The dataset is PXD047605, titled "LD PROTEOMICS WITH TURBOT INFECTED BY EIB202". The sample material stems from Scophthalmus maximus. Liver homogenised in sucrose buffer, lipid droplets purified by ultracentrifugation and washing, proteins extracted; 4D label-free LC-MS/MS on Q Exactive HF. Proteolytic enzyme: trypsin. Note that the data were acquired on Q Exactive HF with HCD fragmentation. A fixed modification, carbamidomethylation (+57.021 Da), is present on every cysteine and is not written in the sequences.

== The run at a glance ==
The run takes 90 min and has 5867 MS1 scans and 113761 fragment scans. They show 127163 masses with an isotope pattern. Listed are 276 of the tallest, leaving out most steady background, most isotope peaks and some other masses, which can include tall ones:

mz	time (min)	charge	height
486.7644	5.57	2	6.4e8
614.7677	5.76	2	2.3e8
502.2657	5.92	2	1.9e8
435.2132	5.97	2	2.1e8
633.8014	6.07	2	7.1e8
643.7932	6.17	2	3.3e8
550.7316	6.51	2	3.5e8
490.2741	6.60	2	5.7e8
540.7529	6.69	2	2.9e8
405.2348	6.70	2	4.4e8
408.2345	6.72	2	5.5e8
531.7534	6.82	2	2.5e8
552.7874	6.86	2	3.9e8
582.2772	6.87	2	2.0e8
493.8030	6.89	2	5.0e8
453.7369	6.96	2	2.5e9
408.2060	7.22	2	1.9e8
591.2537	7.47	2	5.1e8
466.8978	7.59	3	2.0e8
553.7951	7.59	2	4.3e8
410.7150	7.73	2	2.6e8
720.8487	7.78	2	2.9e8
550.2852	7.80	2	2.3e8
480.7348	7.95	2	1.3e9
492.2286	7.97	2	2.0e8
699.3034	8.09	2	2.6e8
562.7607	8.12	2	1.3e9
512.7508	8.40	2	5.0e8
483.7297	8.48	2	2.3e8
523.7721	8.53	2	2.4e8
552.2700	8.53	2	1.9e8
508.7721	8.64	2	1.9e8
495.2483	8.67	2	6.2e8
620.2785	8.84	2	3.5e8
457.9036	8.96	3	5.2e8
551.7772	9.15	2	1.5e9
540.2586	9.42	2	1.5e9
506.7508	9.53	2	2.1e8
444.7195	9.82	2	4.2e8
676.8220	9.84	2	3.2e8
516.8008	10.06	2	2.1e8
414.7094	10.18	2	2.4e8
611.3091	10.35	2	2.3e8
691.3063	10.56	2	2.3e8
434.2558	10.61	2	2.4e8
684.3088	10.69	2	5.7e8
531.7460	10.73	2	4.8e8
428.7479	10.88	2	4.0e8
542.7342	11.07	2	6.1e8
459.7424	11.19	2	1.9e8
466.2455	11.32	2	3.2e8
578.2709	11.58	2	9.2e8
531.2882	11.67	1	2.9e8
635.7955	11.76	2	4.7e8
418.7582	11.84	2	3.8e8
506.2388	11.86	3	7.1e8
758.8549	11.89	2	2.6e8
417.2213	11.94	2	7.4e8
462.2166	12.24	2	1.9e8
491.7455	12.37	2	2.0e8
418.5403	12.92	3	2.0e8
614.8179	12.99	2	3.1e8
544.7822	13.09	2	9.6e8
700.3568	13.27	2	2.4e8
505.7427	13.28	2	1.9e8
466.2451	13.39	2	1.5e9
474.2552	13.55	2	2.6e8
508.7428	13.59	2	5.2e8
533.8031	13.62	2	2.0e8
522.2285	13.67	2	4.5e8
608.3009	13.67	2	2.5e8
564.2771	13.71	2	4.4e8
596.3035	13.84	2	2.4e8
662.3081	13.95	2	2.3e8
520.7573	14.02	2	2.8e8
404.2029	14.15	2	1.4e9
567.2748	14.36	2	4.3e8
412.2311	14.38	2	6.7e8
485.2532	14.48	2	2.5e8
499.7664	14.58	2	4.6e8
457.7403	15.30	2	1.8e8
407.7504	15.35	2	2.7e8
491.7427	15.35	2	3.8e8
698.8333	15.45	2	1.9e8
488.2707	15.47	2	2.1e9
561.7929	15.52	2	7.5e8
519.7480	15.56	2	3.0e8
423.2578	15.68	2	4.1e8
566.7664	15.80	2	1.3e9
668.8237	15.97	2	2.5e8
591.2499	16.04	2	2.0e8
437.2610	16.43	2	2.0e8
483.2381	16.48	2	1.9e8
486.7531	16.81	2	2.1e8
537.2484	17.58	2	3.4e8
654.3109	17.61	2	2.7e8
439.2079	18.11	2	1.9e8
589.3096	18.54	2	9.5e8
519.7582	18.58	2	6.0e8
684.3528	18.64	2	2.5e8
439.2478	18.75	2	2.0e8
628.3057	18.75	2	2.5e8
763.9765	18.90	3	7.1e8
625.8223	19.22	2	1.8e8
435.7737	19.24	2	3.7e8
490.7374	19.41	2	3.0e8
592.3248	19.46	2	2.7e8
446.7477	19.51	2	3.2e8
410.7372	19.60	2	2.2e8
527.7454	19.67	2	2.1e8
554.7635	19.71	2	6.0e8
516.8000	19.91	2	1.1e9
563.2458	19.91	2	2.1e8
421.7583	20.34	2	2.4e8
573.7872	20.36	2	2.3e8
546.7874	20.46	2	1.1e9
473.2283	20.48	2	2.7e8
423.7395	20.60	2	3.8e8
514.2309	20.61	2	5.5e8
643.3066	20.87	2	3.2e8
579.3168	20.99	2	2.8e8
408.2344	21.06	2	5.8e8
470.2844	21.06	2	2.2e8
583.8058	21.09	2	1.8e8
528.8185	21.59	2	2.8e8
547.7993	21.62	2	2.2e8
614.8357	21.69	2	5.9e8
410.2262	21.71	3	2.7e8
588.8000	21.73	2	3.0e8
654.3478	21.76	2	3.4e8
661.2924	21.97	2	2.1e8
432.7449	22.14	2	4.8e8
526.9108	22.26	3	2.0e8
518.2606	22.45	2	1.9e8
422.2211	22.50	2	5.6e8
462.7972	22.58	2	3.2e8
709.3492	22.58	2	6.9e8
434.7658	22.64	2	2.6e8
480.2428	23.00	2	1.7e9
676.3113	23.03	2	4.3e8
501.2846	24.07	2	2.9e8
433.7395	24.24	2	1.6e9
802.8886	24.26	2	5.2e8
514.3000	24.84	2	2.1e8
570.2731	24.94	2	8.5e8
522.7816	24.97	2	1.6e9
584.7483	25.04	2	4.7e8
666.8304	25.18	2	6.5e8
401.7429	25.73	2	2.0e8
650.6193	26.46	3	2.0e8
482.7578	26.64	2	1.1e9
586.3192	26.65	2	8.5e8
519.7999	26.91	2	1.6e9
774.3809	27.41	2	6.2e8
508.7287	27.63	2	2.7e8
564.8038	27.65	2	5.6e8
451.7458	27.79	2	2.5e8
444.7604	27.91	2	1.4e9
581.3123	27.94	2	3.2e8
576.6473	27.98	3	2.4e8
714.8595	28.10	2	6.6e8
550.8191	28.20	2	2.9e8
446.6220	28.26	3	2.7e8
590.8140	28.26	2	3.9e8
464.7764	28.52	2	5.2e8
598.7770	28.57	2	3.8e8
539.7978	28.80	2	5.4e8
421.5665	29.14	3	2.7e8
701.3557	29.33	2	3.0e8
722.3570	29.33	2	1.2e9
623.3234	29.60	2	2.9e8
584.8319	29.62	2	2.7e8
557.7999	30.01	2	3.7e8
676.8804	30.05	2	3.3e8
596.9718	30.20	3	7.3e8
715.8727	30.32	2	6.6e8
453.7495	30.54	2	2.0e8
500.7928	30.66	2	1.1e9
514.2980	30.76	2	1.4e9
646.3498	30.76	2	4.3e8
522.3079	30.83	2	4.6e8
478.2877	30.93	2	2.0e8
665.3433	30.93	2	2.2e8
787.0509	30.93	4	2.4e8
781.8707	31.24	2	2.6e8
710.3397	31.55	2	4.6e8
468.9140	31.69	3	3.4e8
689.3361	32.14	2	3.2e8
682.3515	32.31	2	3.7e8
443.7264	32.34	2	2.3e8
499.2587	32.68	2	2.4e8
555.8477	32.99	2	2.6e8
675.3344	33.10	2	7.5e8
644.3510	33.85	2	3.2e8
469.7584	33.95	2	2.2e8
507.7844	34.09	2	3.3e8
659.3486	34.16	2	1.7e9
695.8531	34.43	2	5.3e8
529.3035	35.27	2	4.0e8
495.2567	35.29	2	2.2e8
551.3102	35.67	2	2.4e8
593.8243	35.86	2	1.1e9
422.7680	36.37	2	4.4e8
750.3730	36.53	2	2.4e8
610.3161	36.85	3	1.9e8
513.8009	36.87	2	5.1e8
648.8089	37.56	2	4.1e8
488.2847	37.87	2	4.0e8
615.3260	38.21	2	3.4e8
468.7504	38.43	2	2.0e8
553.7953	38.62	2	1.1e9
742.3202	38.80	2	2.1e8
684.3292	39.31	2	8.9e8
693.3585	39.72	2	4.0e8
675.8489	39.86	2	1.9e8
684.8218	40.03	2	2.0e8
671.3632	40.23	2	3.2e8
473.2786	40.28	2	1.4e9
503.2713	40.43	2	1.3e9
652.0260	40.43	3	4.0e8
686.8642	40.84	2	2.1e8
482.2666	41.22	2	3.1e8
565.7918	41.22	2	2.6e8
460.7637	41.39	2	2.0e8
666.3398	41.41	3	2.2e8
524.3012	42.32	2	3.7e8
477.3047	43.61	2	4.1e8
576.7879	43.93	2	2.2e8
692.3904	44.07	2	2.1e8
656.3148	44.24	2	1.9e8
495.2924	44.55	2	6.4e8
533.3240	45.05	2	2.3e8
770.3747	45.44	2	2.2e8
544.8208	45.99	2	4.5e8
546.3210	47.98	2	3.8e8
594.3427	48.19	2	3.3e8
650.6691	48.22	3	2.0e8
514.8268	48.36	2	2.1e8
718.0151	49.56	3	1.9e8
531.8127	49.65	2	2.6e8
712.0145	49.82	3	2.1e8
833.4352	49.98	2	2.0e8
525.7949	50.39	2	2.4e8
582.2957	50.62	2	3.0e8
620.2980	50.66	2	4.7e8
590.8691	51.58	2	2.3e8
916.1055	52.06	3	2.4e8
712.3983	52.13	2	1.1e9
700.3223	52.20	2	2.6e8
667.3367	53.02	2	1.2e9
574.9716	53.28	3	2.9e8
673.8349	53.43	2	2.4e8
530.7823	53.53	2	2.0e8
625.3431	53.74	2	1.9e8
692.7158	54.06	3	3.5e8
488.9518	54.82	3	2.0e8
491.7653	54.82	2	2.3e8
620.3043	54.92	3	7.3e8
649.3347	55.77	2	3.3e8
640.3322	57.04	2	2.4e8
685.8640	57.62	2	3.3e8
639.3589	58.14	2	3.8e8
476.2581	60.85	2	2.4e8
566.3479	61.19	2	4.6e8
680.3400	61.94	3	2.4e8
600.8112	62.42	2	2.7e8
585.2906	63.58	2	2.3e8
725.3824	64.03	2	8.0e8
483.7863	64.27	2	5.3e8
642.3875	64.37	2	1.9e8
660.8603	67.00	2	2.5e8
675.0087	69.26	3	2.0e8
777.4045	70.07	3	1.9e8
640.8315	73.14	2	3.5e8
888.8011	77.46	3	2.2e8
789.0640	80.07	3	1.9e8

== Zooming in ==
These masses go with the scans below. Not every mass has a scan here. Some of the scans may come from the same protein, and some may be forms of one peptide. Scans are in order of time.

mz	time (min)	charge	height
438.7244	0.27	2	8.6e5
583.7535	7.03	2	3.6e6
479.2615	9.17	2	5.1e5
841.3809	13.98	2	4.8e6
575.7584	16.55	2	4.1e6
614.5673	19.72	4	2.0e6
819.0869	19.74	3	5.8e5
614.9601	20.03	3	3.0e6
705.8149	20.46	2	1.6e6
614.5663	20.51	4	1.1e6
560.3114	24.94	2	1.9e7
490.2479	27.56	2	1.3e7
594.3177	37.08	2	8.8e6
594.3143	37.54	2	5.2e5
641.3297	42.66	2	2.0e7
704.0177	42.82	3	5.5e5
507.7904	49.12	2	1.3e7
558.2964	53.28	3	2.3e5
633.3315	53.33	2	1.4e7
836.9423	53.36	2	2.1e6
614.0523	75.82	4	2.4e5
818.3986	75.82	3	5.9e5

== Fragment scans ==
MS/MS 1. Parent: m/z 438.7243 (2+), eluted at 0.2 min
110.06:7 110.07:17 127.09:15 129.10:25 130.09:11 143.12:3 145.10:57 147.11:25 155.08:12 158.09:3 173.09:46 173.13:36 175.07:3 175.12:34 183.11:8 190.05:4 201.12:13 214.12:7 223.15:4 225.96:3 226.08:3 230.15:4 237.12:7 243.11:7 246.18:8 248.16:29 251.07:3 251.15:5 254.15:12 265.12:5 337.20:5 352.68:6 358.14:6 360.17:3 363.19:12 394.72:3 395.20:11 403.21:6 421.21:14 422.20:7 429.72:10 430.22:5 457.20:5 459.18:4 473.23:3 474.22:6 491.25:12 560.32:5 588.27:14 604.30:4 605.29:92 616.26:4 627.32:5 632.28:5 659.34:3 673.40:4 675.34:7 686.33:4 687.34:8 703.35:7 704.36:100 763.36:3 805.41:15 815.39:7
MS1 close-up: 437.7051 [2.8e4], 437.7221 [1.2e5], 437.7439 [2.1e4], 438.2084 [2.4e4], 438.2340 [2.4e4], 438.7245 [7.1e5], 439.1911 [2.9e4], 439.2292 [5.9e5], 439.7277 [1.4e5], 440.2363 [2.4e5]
Peak assignments: 129.10 is y(1)-H2O, 130.09 is y(1)-NH3, 145.10 is a(2), 147.11 is y(1), 155.08 is b(2)-H2O, 173.09 is b(2), 173.13 is internal TV-CO, 183.11 is internal TV-H2O, 201.12 is internal TV, 214.12 is internal VN, 230.15 is y(2)-H2O, 237.12 is y(4)-H2O²⁺, 243.11 is internal NQ, 248.16 is y(2), 254.15 is b(3)-H2O, 352.68 is y(6)²⁺, 358.14 is internal NQD, 363.19 is y(3), 403.21 is y(7)²⁺, 429.72 is precursor-H2O²⁺, 430.22 is precursor-NH3²⁺, 457.20 is internal VNQD, 459.18 is internal NQDT, 473.23 is y(4)-H2O, 474.22 is y(4)-NH3, 491.25 is y(4), 588.27 is y(5)-NH3, 605.29 is y(5), 687.34 is y(6)-NH3, 704.36 is y(6), 805.41 is y(7)
Leading candidate: ATVNQDTK
Certainty: 0.99

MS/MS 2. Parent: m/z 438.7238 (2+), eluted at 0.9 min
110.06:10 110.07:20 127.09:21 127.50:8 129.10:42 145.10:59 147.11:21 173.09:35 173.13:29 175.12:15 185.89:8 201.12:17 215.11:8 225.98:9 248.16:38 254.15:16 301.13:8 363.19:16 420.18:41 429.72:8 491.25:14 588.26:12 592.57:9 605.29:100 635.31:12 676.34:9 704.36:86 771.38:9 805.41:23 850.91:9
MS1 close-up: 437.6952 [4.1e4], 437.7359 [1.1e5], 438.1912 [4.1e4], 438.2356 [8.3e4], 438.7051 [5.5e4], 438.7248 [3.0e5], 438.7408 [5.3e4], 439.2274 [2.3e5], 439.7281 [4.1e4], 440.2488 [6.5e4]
Same precursor as scan 1. Shared peaks include that scan's b(2), y(1), y(2), y(3), y(4), y(5), y(6) and y(7).
Peak assignments: 129.10 is y(1)-H2O, 145.10 is a(2), 147.11 is y(1), 173.09 is b(2), 173.13 is internal TV-CO, 201.12 is internal TV, 248.16 is y(2), 254.15 is b(3)-H2O, 363.19 is y(3), 429.72 is precursor-H2O²⁺, 491.25 is y(4), 588.26 is y(5)-NH3, 605.29 is y(5), 704.36 is y(6), 805.41 is y(7)
Leading candidate: ATVNQDTK
Certainty: 0.99

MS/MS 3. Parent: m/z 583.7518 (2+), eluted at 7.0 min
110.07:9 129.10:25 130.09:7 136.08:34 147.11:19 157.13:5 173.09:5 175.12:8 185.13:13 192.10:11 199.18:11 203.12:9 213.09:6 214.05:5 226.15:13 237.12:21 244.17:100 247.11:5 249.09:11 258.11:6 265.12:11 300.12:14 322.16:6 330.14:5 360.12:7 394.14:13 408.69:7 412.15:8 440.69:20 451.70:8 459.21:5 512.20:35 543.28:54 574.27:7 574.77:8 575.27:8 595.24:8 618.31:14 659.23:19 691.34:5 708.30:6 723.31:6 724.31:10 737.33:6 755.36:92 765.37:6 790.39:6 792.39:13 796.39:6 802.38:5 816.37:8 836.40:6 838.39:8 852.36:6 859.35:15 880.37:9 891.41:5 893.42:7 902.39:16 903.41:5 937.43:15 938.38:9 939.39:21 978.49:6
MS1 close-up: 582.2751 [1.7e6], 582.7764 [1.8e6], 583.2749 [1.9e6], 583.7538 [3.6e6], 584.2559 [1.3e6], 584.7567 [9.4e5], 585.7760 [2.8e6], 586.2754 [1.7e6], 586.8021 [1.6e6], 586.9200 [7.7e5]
Peak assignments: 129.10 is y(1)-H2O, 130.09 is y(1)-NH3, 136.08 is immonium Y, 147.11 is y(1), 213.09 is internal PD, 226.15 is y(2)-H2O, 237.12 is a(2), 244.17 is y(2), 247.11 is b(2)-H2O, 249.09 is internal TM(+15.99), 265.12 is b(2), 300.12 is internal DPS, 360.12 is internal M(+15.99)PD, 394.14 is b(3)-H2O, 412.15 is b(3), 451.70 is y(8)²⁺, 512.20 is internal PDPSD, 543.28 is y(5), 755.36 is y(7), 838.39 is y(8)-CH4SO, 859.35 is b(8)-CH4SO, 902.39 is y(8)
Leading candidate: YTM(+15.99)PDPSDPK
Certainty: 0.90

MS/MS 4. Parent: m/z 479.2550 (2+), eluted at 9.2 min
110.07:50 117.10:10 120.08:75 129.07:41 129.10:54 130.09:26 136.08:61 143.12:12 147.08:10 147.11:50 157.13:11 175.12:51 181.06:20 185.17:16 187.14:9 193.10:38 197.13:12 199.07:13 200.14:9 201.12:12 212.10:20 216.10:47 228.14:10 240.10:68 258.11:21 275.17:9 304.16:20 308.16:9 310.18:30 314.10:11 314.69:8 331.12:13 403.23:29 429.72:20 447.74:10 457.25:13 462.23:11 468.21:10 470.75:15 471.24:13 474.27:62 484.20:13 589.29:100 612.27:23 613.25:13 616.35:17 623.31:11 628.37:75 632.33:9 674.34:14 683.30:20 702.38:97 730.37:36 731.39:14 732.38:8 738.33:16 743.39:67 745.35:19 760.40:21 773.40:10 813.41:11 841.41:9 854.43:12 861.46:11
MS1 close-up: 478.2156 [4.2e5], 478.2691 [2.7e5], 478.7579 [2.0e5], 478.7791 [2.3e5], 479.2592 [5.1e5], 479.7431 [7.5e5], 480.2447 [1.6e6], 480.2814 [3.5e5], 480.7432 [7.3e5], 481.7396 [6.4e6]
Peak assignments: 175.12 is y(1), 200.14 is a(2), 228.14 is b(2), 304.16 is y(2), 429.72 is y(7)²⁺, 470.75 is precursor-NH3²⁺, 730.37 is y(6), 841.41 is y(7)-NH3
Leading candidate: VQDLTPER
Certainty: 0.45

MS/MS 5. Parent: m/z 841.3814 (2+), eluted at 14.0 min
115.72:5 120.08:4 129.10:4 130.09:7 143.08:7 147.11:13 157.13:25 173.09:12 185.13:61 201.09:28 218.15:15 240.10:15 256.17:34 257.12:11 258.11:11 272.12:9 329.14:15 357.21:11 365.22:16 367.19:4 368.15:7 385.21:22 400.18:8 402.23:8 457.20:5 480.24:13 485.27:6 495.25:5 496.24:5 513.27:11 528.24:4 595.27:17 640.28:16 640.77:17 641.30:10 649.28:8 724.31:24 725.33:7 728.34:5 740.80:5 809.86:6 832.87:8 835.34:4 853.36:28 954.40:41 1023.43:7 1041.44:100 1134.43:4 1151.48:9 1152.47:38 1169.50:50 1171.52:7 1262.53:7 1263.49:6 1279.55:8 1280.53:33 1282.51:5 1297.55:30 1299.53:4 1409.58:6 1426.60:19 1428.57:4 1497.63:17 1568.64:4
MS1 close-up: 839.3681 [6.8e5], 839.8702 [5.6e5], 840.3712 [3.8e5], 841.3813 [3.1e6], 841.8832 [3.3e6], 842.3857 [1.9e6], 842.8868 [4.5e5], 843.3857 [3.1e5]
Peak assignments: 120.08 is immonium F, 129.10 is y(1)-H2O, 130.09 is y(1)-NH3, 143.08 is internal AA, 147.11 is y(1), 157.13 is a(2), 173.09 is internal AE-CO, 185.13 is b(2), 201.09 is internal AE, 218.15 is y(2), 240.10 is internal EQ-H2O, 256.17 is b(3), 257.12 is internal QQ, 258.11 is internal EQ, 272.12 is internal AAE, 329.14 is internal AEQ, 357.21 is a(4), 365.22 is y(3), 367.19 is b(4)-H2O, 385.21 is b(4), 400.18 is internal AAEQ, 480.24 is y(4), 496.24 is b(5)-NH3, 513.27 is b(5), 595.27 is y(5), 640.28 is y(11)-H2O²⁺, 640.77 is y(11)-NH3²⁺, 649.28 is y(11)²⁺, 724.31 is y(6), 832.87 is precursor-NH3²⁺, 853.36 is y(7), 954.40 is y(8), 1023.43 is y(9)-H2O, 1041.44 is y(9), 1151.48 is y(10)-H2O, 1152.47 is y(10)-NH3, 1169.50 is y(10), 1279.55 is y(11)-H2O, 1280.53 is y(11)-NH3, 1297.55 is y(11), 1299.53 is b(12)-H2O, 1409.58 is y(12)-NH3, 1426.60 is y(12), 1497.63 is y(13)
Leading candidate: LAAEQQSTEEDDFAK
Certainty: 0.99

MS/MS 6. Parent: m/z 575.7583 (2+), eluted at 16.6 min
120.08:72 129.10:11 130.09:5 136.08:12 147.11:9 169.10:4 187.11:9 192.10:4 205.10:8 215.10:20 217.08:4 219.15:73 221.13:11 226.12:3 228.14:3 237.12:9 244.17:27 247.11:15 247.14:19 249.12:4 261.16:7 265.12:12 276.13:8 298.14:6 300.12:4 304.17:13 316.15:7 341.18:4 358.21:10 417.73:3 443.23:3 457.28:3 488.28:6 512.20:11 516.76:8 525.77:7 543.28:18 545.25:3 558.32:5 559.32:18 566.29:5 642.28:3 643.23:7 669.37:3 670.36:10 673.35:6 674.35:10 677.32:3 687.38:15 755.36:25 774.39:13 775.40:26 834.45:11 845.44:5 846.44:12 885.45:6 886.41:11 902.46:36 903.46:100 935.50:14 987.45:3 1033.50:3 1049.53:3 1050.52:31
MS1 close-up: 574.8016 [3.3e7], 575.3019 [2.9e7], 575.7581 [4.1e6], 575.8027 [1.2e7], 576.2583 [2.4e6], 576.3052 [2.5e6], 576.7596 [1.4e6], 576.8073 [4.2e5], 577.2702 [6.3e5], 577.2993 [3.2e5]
Compared with scan 3, the neutral mass is about 15.99 Da lighter. Recurring here: that scan's b(2), y(1), y(2), y(5) and y(7). Shifted by that mass: that scan's y(8) to 886.41.
Peak assignments: 129.10 is y(1)-H2O, 130.09 is y(1)-NH3, 136.08 is immonium Y, 147.11 is y(1), 237.12 is a(2), 244.17 is y(2), 247.11 is b(2)-H2O, 265.12 is b(2), 341.18 is y(3)-H2O, 543.28 is y(5), 755.36 is y(7), 886.41 is y(8), 987.45 is y(9)
Leading candidate: YTMPDPSDPK
Certainty: 0.99

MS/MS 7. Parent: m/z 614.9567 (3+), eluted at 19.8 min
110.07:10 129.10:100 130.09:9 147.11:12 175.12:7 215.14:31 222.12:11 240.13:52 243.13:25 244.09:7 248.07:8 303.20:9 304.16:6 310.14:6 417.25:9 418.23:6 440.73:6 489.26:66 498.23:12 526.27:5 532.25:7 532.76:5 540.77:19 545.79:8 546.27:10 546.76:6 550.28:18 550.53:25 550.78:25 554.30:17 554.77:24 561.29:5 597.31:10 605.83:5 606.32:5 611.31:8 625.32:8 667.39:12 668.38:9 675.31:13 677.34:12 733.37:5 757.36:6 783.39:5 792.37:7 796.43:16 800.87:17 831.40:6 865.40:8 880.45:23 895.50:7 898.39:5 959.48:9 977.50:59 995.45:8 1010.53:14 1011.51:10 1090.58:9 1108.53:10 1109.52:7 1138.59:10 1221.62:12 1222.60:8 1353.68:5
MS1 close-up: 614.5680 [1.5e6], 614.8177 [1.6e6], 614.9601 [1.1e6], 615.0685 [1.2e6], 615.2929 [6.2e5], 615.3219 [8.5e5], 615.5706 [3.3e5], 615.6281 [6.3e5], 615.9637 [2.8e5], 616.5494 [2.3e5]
Peak assignments: 110.07 is immonium H, 175.12 is y(1), 215.14 is a(2), 243.13 is b(2), 304.16 is y(2), 417.25 is y(3), 554.30 is y(4), 561.29 is y(9)-NH3²⁺, 625.32 is y(10)-NH3²⁺, 667.39 is y(5), 677.34 is y(11)²⁺, 757.36 is y(12)²⁺, 796.43 is y(6), 800.87 is y(13)²⁺, 865.40 is y(14)²⁺, 895.50 is y(7), 1010.53 is y(8), 1138.59 is y(9), 1353.68 is y(11)
Leading candidate: IESCSQQDVELHIER
Certainty: 0.90

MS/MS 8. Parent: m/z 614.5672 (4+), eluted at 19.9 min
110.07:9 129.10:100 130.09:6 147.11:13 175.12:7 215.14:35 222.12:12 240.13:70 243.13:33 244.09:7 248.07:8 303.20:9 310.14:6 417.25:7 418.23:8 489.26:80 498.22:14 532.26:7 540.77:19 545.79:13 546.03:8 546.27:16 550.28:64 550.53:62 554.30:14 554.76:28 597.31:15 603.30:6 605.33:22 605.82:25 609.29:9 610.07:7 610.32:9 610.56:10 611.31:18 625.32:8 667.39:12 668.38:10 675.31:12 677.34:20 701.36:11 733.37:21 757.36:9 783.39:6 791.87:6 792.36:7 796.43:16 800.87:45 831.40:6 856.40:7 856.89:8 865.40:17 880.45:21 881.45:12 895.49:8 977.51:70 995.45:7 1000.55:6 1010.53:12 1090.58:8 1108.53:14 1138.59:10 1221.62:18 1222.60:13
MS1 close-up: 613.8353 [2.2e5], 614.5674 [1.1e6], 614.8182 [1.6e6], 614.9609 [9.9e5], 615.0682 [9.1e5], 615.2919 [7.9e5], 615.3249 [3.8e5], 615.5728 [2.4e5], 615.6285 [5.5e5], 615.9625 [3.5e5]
Compared with scan 7, the neutral mass is about 612.39 Da heavier. Recurring here: scan 7's y(6), y(7), y(8), y(9), y(11)²⁺, y(12)²⁺, y(13)²⁺ and y(14)²⁺.
Peak assignments: 110.07 is immonium H, 175.12 is y(1), 417.25 is y(3), 554.30 is y(4), 610.07 is precursor-H2O⁴⁺, 610.32 is precursor-H2O⁴⁺ 13C, 667.39 is y(5), 677.34 is y(11)²⁺, 757.36 is y(12)²⁺, 791.87 is y(13)-H2O²⁺, 792.36 is y(13)-NH3²⁺, 796.43 is y(6), 800.87 is y(13)²⁺, 856.40 is y(14)-H2O²⁺, 856.89 is y(14)-NH3²⁺, 865.40 is y(14)²⁺, 895.49 is y(7), 1010.53 is y(8), 1138.59 is y(9)
Leading candidate: KVEQKIESCSQQDVELHIER
Certainty: 0.90

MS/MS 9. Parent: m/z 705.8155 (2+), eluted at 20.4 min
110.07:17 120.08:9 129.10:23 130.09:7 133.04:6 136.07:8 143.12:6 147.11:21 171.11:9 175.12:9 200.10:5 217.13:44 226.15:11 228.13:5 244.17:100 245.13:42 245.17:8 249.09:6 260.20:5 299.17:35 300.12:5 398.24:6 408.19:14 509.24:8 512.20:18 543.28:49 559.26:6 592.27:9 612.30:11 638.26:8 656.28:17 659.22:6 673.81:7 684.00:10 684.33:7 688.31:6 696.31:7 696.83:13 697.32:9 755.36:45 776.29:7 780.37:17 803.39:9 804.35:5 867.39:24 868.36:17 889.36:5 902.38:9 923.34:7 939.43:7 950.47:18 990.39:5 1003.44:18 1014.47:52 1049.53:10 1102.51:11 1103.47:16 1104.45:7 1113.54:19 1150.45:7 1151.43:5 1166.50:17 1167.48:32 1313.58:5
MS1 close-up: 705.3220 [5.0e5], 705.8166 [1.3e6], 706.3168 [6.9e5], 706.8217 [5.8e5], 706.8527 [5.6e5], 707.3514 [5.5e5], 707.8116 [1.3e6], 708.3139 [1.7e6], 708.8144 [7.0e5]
Compared with scan 3, this peptide measures about 244.13 Da heavier. The peaks in common include that scan's y(1), y(2), y(5), y(7) and y(8). Shifted by that mass: that scan's b(2) to 509.24 (b(4) here), b(3) to 656.28 (b(5) here).
Peak assignments: 120.08 is immonium F, 129.10 is y(1)-H2O, 130.09 is y(1)-NH3, 136.07 is immonium Y, 147.11 is y(1), 217.13 is a(2), 226.15 is y(2)-H2O, 244.17 is y(2), 245.13 is b(2), 249.09 is internal TM(+15.99), 300.12 is internal DPS, 408.19 is b(3), 509.24 is b(4), 512.20 is internal PDPSD, 543.28 is y(5), 638.26 is b(5)-H2O, 656.28 is b(5), 673.81 is precursor-CH4SO²⁺, 755.36 is y(7), 804.35 is b(7)-CH4SO, 868.36 is b(7), 902.38 is y(8), 1003.44 is y(9), 1102.51 is y(10)-CH4SO, 1103.47 is b(10)-CH4SO, 1166.50 is y(10), 1167.48 is b(10), 1313.58 is y(11)
Leading candidate: PFYTM(+15.99)PDPSDPK
Certainty: 0.99

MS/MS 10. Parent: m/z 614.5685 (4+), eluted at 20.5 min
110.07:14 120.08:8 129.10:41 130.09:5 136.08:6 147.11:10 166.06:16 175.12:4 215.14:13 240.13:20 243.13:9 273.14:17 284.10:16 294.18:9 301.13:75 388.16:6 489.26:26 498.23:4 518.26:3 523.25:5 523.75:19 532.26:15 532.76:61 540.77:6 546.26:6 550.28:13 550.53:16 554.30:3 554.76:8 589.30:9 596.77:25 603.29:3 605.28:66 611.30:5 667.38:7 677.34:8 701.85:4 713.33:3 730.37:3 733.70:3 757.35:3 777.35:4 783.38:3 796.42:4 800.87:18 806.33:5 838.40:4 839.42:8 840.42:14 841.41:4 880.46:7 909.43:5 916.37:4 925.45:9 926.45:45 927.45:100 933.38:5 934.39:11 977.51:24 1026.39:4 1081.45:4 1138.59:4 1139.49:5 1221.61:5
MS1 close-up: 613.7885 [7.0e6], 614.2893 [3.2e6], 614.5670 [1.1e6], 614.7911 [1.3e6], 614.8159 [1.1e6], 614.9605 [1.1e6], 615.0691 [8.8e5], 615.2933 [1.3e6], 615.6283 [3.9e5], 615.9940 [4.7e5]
Same precursor as scan 8. The peaks in common include scan 8's y(1), y(4), y(5), y(6), y(9), y(11)²⁺, y(12)²⁺ and y(13)²⁺.
Peak assignments: 110.07 is immonium H, 175.12 is y(1), 554.30 is y(4), 667.38 is y(5), 677.34 is y(11)²⁺, 757.35 is y(12)²⁺, 796.42 is y(6), 800.87 is y(13)²⁺, 1138.59 is y(9)
Leading candidate: KVEQKIESCSQQDVELHIER
Certainty: 0.90

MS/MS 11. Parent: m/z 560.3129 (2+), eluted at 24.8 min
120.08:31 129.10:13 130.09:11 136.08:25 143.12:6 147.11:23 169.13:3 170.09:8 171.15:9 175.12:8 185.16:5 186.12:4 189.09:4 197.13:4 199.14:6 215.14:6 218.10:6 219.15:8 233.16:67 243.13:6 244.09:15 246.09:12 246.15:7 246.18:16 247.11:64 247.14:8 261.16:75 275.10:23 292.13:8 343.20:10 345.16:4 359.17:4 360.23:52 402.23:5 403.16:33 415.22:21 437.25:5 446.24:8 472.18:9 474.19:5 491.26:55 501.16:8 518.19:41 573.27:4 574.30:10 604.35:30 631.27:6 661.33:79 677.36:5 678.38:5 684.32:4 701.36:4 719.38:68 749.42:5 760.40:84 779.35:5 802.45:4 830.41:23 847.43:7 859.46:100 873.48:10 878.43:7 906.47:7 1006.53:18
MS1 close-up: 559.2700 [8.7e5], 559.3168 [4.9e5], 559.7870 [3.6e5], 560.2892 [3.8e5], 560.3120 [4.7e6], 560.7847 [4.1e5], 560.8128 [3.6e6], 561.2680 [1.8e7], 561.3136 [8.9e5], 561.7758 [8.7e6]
Peak assignments: 120.08 is immonium F, 171.15 is internal VV-CO, 175.12 is y(1), 199.14 is internal VV, 219.15 is internal FV-CO, 233.16 is a(2), 246.15 is y(2), 247.14 is internal FV, 261.16 is b(2), 360.23 is b(3), 446.24 is y(4), 574.30 is y(5), 661.33 is y(6), 760.40 is y(7), 859.46 is y(8), 1006.53 is y(9)
Leading candidate: IFVVSQAEAR
Certainty: 0.99

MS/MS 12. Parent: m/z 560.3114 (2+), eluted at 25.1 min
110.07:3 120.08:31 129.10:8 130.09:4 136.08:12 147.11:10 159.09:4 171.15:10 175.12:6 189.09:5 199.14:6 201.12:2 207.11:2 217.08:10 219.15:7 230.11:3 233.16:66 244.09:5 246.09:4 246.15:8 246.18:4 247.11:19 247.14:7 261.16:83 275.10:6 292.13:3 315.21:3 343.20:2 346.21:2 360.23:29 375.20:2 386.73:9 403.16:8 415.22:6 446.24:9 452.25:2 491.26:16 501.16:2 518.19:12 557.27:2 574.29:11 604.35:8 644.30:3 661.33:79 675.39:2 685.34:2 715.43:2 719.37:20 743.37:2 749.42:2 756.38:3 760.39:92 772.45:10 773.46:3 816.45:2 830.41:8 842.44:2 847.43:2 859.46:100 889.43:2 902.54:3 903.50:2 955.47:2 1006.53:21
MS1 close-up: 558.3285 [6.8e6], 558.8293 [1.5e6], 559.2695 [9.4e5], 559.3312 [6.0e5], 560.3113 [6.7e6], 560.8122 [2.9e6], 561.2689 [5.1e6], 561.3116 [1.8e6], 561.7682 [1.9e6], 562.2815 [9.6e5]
Same precursor as scan 11 and at about the same time. Shared peaks include that scan's y(1), y(2), y(4), y(5), y(6), y(7), y(8) and y(9).
Peak assignments: 120.08 is immonium F, 171.15 is internal VV-CO, 175.12 is y(1), 199.14 is internal VV, 219.15 is internal FV-CO, 233.16 is a(2), 246.15 is y(2), 247.14 is internal FV, 261.16 is b(2), 346.21 is internal FVV, 360.23 is b(3), 375.20 is y(3), 446.24 is y(4), 557.27 is y(5)-NH3, 574.29 is y(5), 644.30 is y(6)-NH3, 661.33 is y(6), 743.37 is y(7)-NH3, 760.39 is y(7), 842.44 is y(8)-NH3, 859.46 is y(8), 1006.53 is y(9)
Leading candidate: IFVVSQAEAR
Certainty: 0.99

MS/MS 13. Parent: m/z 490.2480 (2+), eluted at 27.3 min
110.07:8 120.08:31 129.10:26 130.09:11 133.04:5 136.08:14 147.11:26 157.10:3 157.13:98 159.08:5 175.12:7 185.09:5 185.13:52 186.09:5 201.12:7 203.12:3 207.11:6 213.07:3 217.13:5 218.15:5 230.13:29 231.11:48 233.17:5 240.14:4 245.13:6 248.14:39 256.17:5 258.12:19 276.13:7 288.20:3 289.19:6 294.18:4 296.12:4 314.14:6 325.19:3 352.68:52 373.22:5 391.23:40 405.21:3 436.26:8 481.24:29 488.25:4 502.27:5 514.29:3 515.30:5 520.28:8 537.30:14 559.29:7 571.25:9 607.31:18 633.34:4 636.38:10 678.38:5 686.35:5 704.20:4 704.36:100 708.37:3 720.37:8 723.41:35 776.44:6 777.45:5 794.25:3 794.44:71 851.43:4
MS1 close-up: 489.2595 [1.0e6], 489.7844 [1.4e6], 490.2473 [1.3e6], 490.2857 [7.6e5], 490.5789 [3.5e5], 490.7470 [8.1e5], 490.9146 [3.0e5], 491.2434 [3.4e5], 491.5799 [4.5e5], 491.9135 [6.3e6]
Peak assignments: 120.08 is immonium F, 129.10 is y(1)-H2O, 130.09 is y(1)-NH3, 147.11 is y(1), 157.10 is internal PS-CO, 185.09 is internal PS, 217.13 is internal FP-CO, 245.13 is internal FP, 248.14 is a(2), 258.12 is b(2)-H2O, 276.13 is b(2), 294.18 is y(2), 296.12 is internal PSE-H2O, 314.14 is internal PSE, 352.68 is y(6)²⁺, 391.23 is y(3), 481.24 is precursor-H2O²⁺, 502.27 is y(4)-H2O, 520.28 is y(4), 571.25 is b(5)-H2O, 607.31 is y(5), 686.35 is y(6)-H2O, 704.36 is y(6), 851.43 is y(7)
Leading candidate: QFPSEPFK
Certainty: 0.99
Probable second peptide in the scan: ALASVTFAAK, charge 2, m/z 489.78; its peaks: 185.13 is b(2), 218.15 is y(2), 256.17 is b(3), 289.19 is y(3), 436.26 is y(4), 537.30 is y(5), 636.38 is y(6), 723.41 is y(7), 794.44 is y(8)

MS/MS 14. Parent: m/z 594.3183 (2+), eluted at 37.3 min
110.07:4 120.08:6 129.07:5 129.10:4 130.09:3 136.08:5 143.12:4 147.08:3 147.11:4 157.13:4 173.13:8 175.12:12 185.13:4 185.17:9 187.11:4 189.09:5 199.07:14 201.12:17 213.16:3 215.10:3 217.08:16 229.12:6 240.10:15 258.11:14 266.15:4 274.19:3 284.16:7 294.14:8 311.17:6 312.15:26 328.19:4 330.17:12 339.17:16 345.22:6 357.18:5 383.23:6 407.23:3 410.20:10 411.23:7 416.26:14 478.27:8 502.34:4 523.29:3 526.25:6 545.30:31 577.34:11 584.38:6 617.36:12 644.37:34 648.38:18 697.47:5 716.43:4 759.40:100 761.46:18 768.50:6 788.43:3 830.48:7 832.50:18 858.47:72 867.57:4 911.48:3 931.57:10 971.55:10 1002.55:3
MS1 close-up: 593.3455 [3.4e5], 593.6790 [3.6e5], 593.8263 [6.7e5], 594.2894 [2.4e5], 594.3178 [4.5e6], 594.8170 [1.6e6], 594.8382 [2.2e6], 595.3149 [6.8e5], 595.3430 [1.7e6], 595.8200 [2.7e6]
Peak assignments: 173.13 is internal SI-CO, 175.12 is y(1), 185.17 is internal IV-CO, 187.11 is internal VD-CO, 189.09 is a(2), 199.07 is b(2)-H2O, 201.12 is internal SI, 213.16 is internal IV, 215.10 is internal VD, 217.08 is b(2), 229.12 is internal VE, 274.19 is y(2), 312.15 is b(3)-H2O, 330.17 is b(3), 345.22 is y(3), 411.23 is b(4)-H2O, 416.26 is y(4), 526.25 is b(5)-H2O, 545.30 is y(5), 644.37 is y(6), 759.40 is y(7), 858.47 is y(8), 971.55 is y(9)
Leading candidate: ESIVDVEAAVR
Certainty: 0.99
Probable second peptide in the scan: EQVALAVAM(+15.99)IK, charge 2, m/z 594.84; its peaks: 147.11 is y(1), 258.11 is b(2), 357.18 is b(3), 407.23 is y(3), 478.27 is y(4), 577.34 is y(5), 648.38 is y(6), 761.46 is y(7), 832.50 is y(8), 931.57 is y(9)

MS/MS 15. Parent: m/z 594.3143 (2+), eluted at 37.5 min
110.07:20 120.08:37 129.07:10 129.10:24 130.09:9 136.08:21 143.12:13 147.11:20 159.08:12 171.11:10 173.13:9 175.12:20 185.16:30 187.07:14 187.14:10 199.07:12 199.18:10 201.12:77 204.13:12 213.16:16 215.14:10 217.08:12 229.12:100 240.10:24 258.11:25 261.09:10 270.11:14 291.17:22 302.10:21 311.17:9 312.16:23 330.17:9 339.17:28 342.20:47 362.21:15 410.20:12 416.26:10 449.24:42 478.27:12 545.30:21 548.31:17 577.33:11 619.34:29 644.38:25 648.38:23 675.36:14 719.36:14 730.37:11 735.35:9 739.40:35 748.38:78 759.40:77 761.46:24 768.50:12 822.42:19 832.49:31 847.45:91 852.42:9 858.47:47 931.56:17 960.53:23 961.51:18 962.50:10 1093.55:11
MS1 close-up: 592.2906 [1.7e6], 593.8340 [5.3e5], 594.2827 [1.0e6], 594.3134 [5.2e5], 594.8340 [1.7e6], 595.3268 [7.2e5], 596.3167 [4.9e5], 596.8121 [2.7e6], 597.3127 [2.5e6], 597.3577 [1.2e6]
Same precursor as scan 14 and at about the same time. Shared peaks include scan 14's b(2), b(3), y(1), y(4), y(5), y(6), y(7) and y(8).
Peak assignments: 175.12 is y(1), 199.07 is b(2)-H2O, 217.08 is b(2), 312.16 is b(3)-H2O, 330.17 is b(3), 416.26 is y(4), 545.30 is y(5), 644.38 is y(6), 759.40 is y(7), 858.47 is y(8)
Leading candidate: ESIVDVEAAVR
Certainty: 0.99
Probable second peptide in the scan: EQVALAVAM(+15.99)IK, charge 2, m/z 594.84; its peaks: 147.11 is y(1), 258.11 is b(2), 478.27 is y(4), 648.38 is y(6), 761.46 is y(7), 832.49 is y(8), 931.56 is y(9)

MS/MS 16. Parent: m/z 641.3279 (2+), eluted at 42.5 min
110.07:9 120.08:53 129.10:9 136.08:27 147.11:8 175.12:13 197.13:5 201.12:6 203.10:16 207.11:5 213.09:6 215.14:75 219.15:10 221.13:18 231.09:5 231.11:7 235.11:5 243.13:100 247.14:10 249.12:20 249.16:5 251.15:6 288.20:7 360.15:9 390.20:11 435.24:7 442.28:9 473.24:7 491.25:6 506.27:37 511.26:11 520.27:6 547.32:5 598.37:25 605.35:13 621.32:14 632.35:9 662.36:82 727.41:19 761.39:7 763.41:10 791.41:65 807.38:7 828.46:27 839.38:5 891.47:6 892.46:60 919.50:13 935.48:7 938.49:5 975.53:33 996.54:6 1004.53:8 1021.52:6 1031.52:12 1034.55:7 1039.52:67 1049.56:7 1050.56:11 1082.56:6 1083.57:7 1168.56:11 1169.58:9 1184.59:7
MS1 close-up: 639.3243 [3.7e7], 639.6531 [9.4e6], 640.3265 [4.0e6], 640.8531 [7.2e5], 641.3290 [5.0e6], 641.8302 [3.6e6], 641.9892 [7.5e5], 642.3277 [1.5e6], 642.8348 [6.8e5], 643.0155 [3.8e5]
Peak assignments: 120.08 is immonium F, 175.12 is y(1), 215.14 is a(2), 221.13 is internal FT-CO, 231.11 is internal FT-H2O, 243.13 is b(2), 249.12 is internal FT, 288.20 is y(2), 390.20 is b(3), 435.24 is y(3), 442.28 is y(4)-CH4SO, 473.24 is b(4)-H2O, 491.25 is b(4), 506.27 is y(4), 511.26 is y(9)-H2O²⁺, 520.27 is y(9)²⁺, 598.37 is y(6)-CH4SO, 605.35 is y(5), 662.36 is y(6), 727.41 is y(7)-CH4SO, 791.41 is y(7), 828.46 is y(8)-CH4SO, 892.46 is y(8), 975.53 is y(9)-CH4SO, 1021.52 is y(9)-H2O, 1039.52 is y(9), 1168.56 is y(10)
Leading candidate: LEFTEGVAM(+15.99)LR
Certainty: 0.99

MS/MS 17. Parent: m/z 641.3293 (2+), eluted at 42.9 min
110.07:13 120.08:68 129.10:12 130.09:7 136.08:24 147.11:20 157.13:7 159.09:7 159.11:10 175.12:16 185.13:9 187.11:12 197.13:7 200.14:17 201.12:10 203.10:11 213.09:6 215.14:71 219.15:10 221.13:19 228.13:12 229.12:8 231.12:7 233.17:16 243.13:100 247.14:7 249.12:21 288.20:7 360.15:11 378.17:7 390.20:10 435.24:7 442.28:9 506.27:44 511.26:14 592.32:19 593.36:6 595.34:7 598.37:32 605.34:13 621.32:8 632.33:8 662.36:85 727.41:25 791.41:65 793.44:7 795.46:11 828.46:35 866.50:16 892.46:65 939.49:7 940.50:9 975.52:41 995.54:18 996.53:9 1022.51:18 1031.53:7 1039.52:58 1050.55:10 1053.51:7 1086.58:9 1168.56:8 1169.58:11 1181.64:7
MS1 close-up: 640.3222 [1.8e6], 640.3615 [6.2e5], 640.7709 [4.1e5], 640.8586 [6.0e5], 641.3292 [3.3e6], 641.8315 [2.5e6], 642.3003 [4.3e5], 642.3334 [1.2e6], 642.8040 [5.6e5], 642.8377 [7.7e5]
Same precursor as scan 16 and at about the same time. Shared peaks include scan 16's y(3), y(4), y(5), y(6), y(7), y(8), y(9) and y(10).
Peak assignments: 120.08 is immonium F, 175.12 is y(1), 215.14 is a(2), 221.13 is internal FT-CO, 228.13 is internal GVA, 243.13 is b(2), 249.12 is internal FT, 288.20 is y(2), 360.15 is internal EFT-H2O, 378.17 is internal EFT, 390.20 is b(3), 435.24 is y(3), 442.28 is y(4)-CH4SO, 506.27 is y(4), 511.26 is y(9)-H2O²⁺, 598.37 is y(6)-CH4SO, 605.34 is y(5), 662.36 is y(6), 727.41 is y(7)-CH4SO, 791.41 is y(7), 828.46 is y(8)-CH4SO, 892.46 is y(8), 975.52 is y(9)-CH4SO, 1039.52 is y(9), 1168.56 is y(10)
Leading candidate: LEFTEGVAM(+15.99)LR
Certainty: 0.99

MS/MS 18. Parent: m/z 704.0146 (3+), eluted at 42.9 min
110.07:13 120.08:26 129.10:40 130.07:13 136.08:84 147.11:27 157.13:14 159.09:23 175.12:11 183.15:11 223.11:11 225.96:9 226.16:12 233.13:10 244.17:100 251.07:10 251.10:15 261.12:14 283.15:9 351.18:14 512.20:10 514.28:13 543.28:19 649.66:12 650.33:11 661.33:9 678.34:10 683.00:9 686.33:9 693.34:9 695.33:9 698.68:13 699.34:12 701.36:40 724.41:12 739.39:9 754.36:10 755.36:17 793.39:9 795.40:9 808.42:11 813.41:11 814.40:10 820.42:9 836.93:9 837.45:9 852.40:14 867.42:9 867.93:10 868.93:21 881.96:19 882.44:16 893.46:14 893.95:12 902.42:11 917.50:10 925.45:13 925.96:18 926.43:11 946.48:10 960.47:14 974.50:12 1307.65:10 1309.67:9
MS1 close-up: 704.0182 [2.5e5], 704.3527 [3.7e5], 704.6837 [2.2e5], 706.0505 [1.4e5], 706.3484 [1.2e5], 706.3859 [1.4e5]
Relative to scan 9, this peptide measures about 699.41 Da heavier. Shared peaks include scan 9's y(1), y(2), y(5) and y(7).
Peak assignments: 120.08 is immonium F, 129.10 is y(1)-H2O, 136.08 is immonium Y, 147.11 is y(1), 226.16 is y(2)-H2O, 233.13 is a(2), 244.17 is y(2), 261.12 is b(2), 543.28 is y(5), 649.66 is y(17)³⁺, 678.34 is b(11)²⁺, 755.36 is y(7), 867.42 is b(15)-H2O²⁺, 867.93 is b(15)-NH3²⁺, 868.93 is y(15)²⁺, 893.46 is y(16)-CH4SO²⁺, 925.45 is y(16)²⁺
Leading candidate: YPLAVRPFYTM(+15.99)PDPSDPK
Certainty: 0.80

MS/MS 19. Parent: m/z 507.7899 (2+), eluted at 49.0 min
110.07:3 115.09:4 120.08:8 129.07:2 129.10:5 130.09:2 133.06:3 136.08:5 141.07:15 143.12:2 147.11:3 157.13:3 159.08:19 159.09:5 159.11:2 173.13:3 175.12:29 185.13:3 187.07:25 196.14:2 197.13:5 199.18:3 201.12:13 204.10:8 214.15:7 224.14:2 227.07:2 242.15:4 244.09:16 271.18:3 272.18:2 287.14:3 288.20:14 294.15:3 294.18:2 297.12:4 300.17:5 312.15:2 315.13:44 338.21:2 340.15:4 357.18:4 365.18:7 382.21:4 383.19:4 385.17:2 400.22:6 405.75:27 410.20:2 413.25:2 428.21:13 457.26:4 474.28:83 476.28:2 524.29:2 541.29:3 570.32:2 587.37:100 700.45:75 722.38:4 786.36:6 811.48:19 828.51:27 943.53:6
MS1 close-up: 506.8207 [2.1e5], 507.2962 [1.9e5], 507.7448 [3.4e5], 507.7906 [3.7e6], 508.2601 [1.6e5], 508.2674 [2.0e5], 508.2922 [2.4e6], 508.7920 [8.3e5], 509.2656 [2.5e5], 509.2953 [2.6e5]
Peak assignments: 159.08 is a(2), 159.09 is immonium W, 175.12 is y(1), 187.07 is b(2), 214.15 is internal QL-CO, 242.15 is internal QL, 244.09 is internal DQ, 271.18 is y(2)-NH3, 272.18 is internal IW-CO, 287.14 is a(3), 288.20 is y(2), 294.18 is y(4)²⁺, 297.12 is b(3)-H2O, 300.17 is internal IW, 315.13 is b(3), 357.18 is internal DQL, 400.22 is a(4), 410.20 is b(4)-H2O, 413.25 is internal LIW, 428.21 is b(4), 457.26 is y(3)-NH3, 474.28 is y(3), 541.29 is b(5), 587.37 is y(4), 700.45 is y(5), 811.48 is y(6)-NH3, 828.51 is y(6), 943.53 is y(7)
Leading candidate: ADQLIWLR
Certainty: 0.99

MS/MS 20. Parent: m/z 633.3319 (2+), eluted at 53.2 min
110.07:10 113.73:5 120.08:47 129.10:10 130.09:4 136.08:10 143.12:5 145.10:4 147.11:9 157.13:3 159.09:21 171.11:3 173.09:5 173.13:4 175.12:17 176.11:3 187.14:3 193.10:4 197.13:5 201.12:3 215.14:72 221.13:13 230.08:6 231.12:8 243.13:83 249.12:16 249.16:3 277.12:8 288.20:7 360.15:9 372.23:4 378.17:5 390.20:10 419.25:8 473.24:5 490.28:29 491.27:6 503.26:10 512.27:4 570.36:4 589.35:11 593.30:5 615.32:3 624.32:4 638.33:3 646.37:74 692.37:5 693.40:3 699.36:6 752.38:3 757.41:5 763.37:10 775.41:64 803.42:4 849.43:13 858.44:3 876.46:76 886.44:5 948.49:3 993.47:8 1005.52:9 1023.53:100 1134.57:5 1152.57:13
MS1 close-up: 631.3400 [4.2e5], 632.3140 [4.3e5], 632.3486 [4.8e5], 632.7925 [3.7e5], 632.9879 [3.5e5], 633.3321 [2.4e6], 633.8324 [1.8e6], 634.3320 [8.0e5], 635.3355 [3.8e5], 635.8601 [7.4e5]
Relative to scan 16, the neutral mass is about 15.99 Da lighter. The peaks in common include scan 16's b(2), b(3), y(1) and y(2). Moved by the same mass: scan 16's y(3) to 419.25, y(4) to 490.28, y(5) to 589.35, y(6) to 646.37, y(7) to 775.41.
Peak assignments: 120.08 is immonium F, 143.12 is internal VA-CO, 171.11 is internal VA, 175.12 is y(1), 215.14 is a(2), 221.13 is internal FT-CO, 243.13 is b(2), 249.12 is internal FT, 277.12 is internal EF, 288.20 is y(2), 390.20 is b(3), 419.25 is y(3), 473.24 is b(4)-H2O, 490.28 is y(4), 503.26 is y(9)-H2O²⁺, 512.27 is y(9)²⁺, 589.35 is y(5), 624.32 is precursor-H2O²⁺, 646.37 is y(6), 757.41 is y(7)-H2O, 775.41 is y(7), 876.46 is y(8), 1005.52 is y(9)-H2O, 1023.53 is y(9), 1134.57 is y(10)-H2O, 1152.57 is y(10)
Leading candidate: LEFTEGVAMLR
Certainty: 0.99

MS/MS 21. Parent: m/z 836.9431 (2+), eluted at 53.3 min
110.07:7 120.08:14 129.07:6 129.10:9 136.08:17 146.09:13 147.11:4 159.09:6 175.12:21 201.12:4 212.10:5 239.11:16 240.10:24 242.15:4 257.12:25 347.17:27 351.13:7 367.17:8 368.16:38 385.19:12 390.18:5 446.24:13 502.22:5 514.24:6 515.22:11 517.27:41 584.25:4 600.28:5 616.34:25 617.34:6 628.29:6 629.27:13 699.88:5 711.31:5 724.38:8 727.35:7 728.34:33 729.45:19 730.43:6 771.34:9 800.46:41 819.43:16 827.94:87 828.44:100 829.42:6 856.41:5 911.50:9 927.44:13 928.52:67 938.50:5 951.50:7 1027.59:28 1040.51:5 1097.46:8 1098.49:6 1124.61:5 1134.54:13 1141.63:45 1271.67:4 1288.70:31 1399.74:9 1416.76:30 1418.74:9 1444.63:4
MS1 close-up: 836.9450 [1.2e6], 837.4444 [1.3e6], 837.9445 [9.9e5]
Peak assignments: 120.08 is immonium F, 175.12 is y(1), 239.11 is b(2)-H2O, 240.10 is b(2)-NH3, 257.12 is b(2), 347.17 is y(3), 367.17 is b(3)-H2O, 368.16 is b(3)-NH3, 385.19 is b(3), 390.18 is internal QFN, 446.24 is y(4), 514.24 is b(4)-H2O, 515.22 is b(4)-NH3, 517.27 is y(5), 616.34 is y(6), 628.29 is b(5)-H2O, 629.27 is b(5)-NH3, 699.88 is y(13)-H2O²⁺, 727.35 is b(6)-H2O, 728.34 is b(6)-NH3, 800.46 is y(8), 827.94 is precursor-H2O²⁺, 828.44 is precursor-NH3²⁺, 911.50 is y(9)-NH3, 927.44 is b(8)-NH3, 928.52 is y(9), 1027.59 is y(10), 1040.51 is b(9)-NH3, 1124.61 is y(11)-NH3, 1141.63 is y(11), 1271.67 is y(12)-NH3, 1288.70 is y(12), 1399.74 is y(13)-NH3, 1416.76 is y(13)
Leading candidate: QQQFNVQALVAVGDR
Certainty: 0.99

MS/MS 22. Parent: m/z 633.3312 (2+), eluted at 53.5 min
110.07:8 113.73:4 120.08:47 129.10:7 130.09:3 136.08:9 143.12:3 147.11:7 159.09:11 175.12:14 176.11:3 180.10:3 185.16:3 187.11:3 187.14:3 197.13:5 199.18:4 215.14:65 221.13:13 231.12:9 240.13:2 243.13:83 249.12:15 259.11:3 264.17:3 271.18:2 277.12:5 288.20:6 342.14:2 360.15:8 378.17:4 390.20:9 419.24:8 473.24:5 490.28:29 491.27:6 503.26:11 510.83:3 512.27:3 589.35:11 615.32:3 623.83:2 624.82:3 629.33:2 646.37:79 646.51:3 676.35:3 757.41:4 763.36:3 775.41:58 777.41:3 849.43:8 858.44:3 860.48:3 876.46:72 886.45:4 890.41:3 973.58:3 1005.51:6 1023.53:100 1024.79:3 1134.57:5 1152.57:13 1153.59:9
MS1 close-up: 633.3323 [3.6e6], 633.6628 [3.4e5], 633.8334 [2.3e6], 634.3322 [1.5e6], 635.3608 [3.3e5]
The same precursor as scan 20 and at about the same time. The peaks in common include that scan's y(4), y(5), y(6), y(7), y(8), y(9), y(9)²⁺ and y(10).
Peak assignments: 120.08 is immonium F, 175.12 is y(1), 215.14 is a(2), 221.13 is internal FT-CO, 243.13 is b(2), 249.12 is internal FT, 259.11 is internal EF-H2O, 271.18 is y(2)-NH3, 277.12 is internal EF, 288.20 is y(2), 360.15 is internal EFT-H2O, 378.17 is internal EFT, 390.20 is b(3), 419.24 is y(3), 473.24 is b(4)-H2O, 490.28 is y(4), 503.26 is y(9)-H2O²⁺, 512.27 is y(9)²⁺, 589.35 is y(5), 624.82 is precursor-NH3²⁺, 646.37 is y(6), 757.41 is y(7)-H2O, 775.41 is y(7), 876.46 is y(8), 1005.51 is y(9)-H2O, 1023.53 is y(9), 1134.57 is y(10)-H2O, 1152.57 is y(10)
Leading candidate: LEFTEGVAMLR
Certainty: 0.99

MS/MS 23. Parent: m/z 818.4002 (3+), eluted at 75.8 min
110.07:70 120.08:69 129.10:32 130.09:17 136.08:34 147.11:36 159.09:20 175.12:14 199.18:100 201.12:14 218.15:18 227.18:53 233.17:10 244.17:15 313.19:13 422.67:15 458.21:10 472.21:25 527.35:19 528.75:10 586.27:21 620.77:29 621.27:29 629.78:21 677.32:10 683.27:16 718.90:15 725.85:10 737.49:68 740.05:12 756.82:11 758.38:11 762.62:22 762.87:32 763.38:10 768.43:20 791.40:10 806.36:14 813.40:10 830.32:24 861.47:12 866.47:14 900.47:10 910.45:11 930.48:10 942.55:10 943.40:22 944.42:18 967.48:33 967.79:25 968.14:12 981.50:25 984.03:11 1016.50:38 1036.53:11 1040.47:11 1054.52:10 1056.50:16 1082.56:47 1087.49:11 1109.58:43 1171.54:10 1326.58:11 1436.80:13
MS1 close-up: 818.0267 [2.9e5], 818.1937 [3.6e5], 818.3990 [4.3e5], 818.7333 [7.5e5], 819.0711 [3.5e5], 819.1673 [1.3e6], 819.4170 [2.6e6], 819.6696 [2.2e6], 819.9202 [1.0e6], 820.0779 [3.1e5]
Peak assignments: 110.07 is immonium H, 120.08 is immonium F, 129.10 is y(1)-H2O, 130.09 is y(1)-NH3, 136.08 is immonium Y, 147.11 is y(1), 422.67 is b(6)²⁺, 472.21 is b(7)²⁺, 528.75 is b(8)²⁺, 586.27 is b(9)²⁺, 620.77 is b(10)-H2O²⁺, 621.27 is b(10)-NH3²⁺, 629.78 is b(10)²⁺, 677.32 is b(11)-H2O²⁺, 866.47 is y(7), 943.40 is b(7), 981.50 is y(8), 1056.50 is b(8), 1082.56 is y(9)
Leading candidate: NYHYHEVIDSITDTMVQIFK
Certainty: 0.90

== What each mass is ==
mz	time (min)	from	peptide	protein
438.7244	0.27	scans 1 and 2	ATVNQDTK	DARS1
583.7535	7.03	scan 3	YTM(+15.99)PDPSDPK	DARS1
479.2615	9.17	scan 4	VQDLTPER (only a guess)	DARS1, if the peptide is right
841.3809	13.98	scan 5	LAAEQQSTEEDDFAK	DARS1
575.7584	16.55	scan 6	YTMPDPSDPK	DARS1
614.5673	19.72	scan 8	KVEQKIESCSQQDVELHIER	DARS1
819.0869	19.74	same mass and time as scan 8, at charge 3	KVEQKIESCSQQDVELHIER	DARS1
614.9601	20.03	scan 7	IESCSQQDVELHIER	DARS1
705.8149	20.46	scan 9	PFYTM(+15.99)PDPSDPK	DARS1
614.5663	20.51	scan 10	KVEQKIESCSQQDVELHIER	DARS1
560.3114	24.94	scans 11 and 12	IFVVSQAEAR	DARS1
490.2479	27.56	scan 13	QFPSEPFK	DARS1
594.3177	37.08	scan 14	ESIVDVEAAVR	DARS1
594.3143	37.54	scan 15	ESIVDVEAAVR	DARS1
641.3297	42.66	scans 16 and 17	LEFTEGVAM(+15.99)LR	DARS1
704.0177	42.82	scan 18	YPLAVRPFYTM(+15.99)PDPSDPK (uncertain)	DARS1, if the peptide is right
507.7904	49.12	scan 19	ADQLIWLR	DARS1
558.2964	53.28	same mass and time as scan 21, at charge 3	QQQFNVQALVAVGDR	DARS1
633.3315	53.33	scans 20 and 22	LEFTEGVAMLR	DARS1
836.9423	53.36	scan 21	QQQFNVQALVAVGDR	DARS1
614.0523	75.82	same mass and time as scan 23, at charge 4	NYHYHEVIDSITDTMVQIFK	DARS1
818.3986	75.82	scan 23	NYHYHEVIDSITDTMVQIFK	DARS1

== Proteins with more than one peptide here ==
- Scans 1, 2, 3, 5, 6, 7, 8, 9, 10, 11, 12, 13, 14, 15, 16, 17, 19, 20, 21, 22 and 23: 13 peptides of Aspartate--tRNA ligase, cytoplasmic (DARS1, A0A2U9C8F6). These scans cover residues 42-56, 86-93, 112-126, 141-181, 202-209, 326-345, 361-368, 376-386 and 430-441 of its 531 residues. Scans 4 and 18 may belong here too.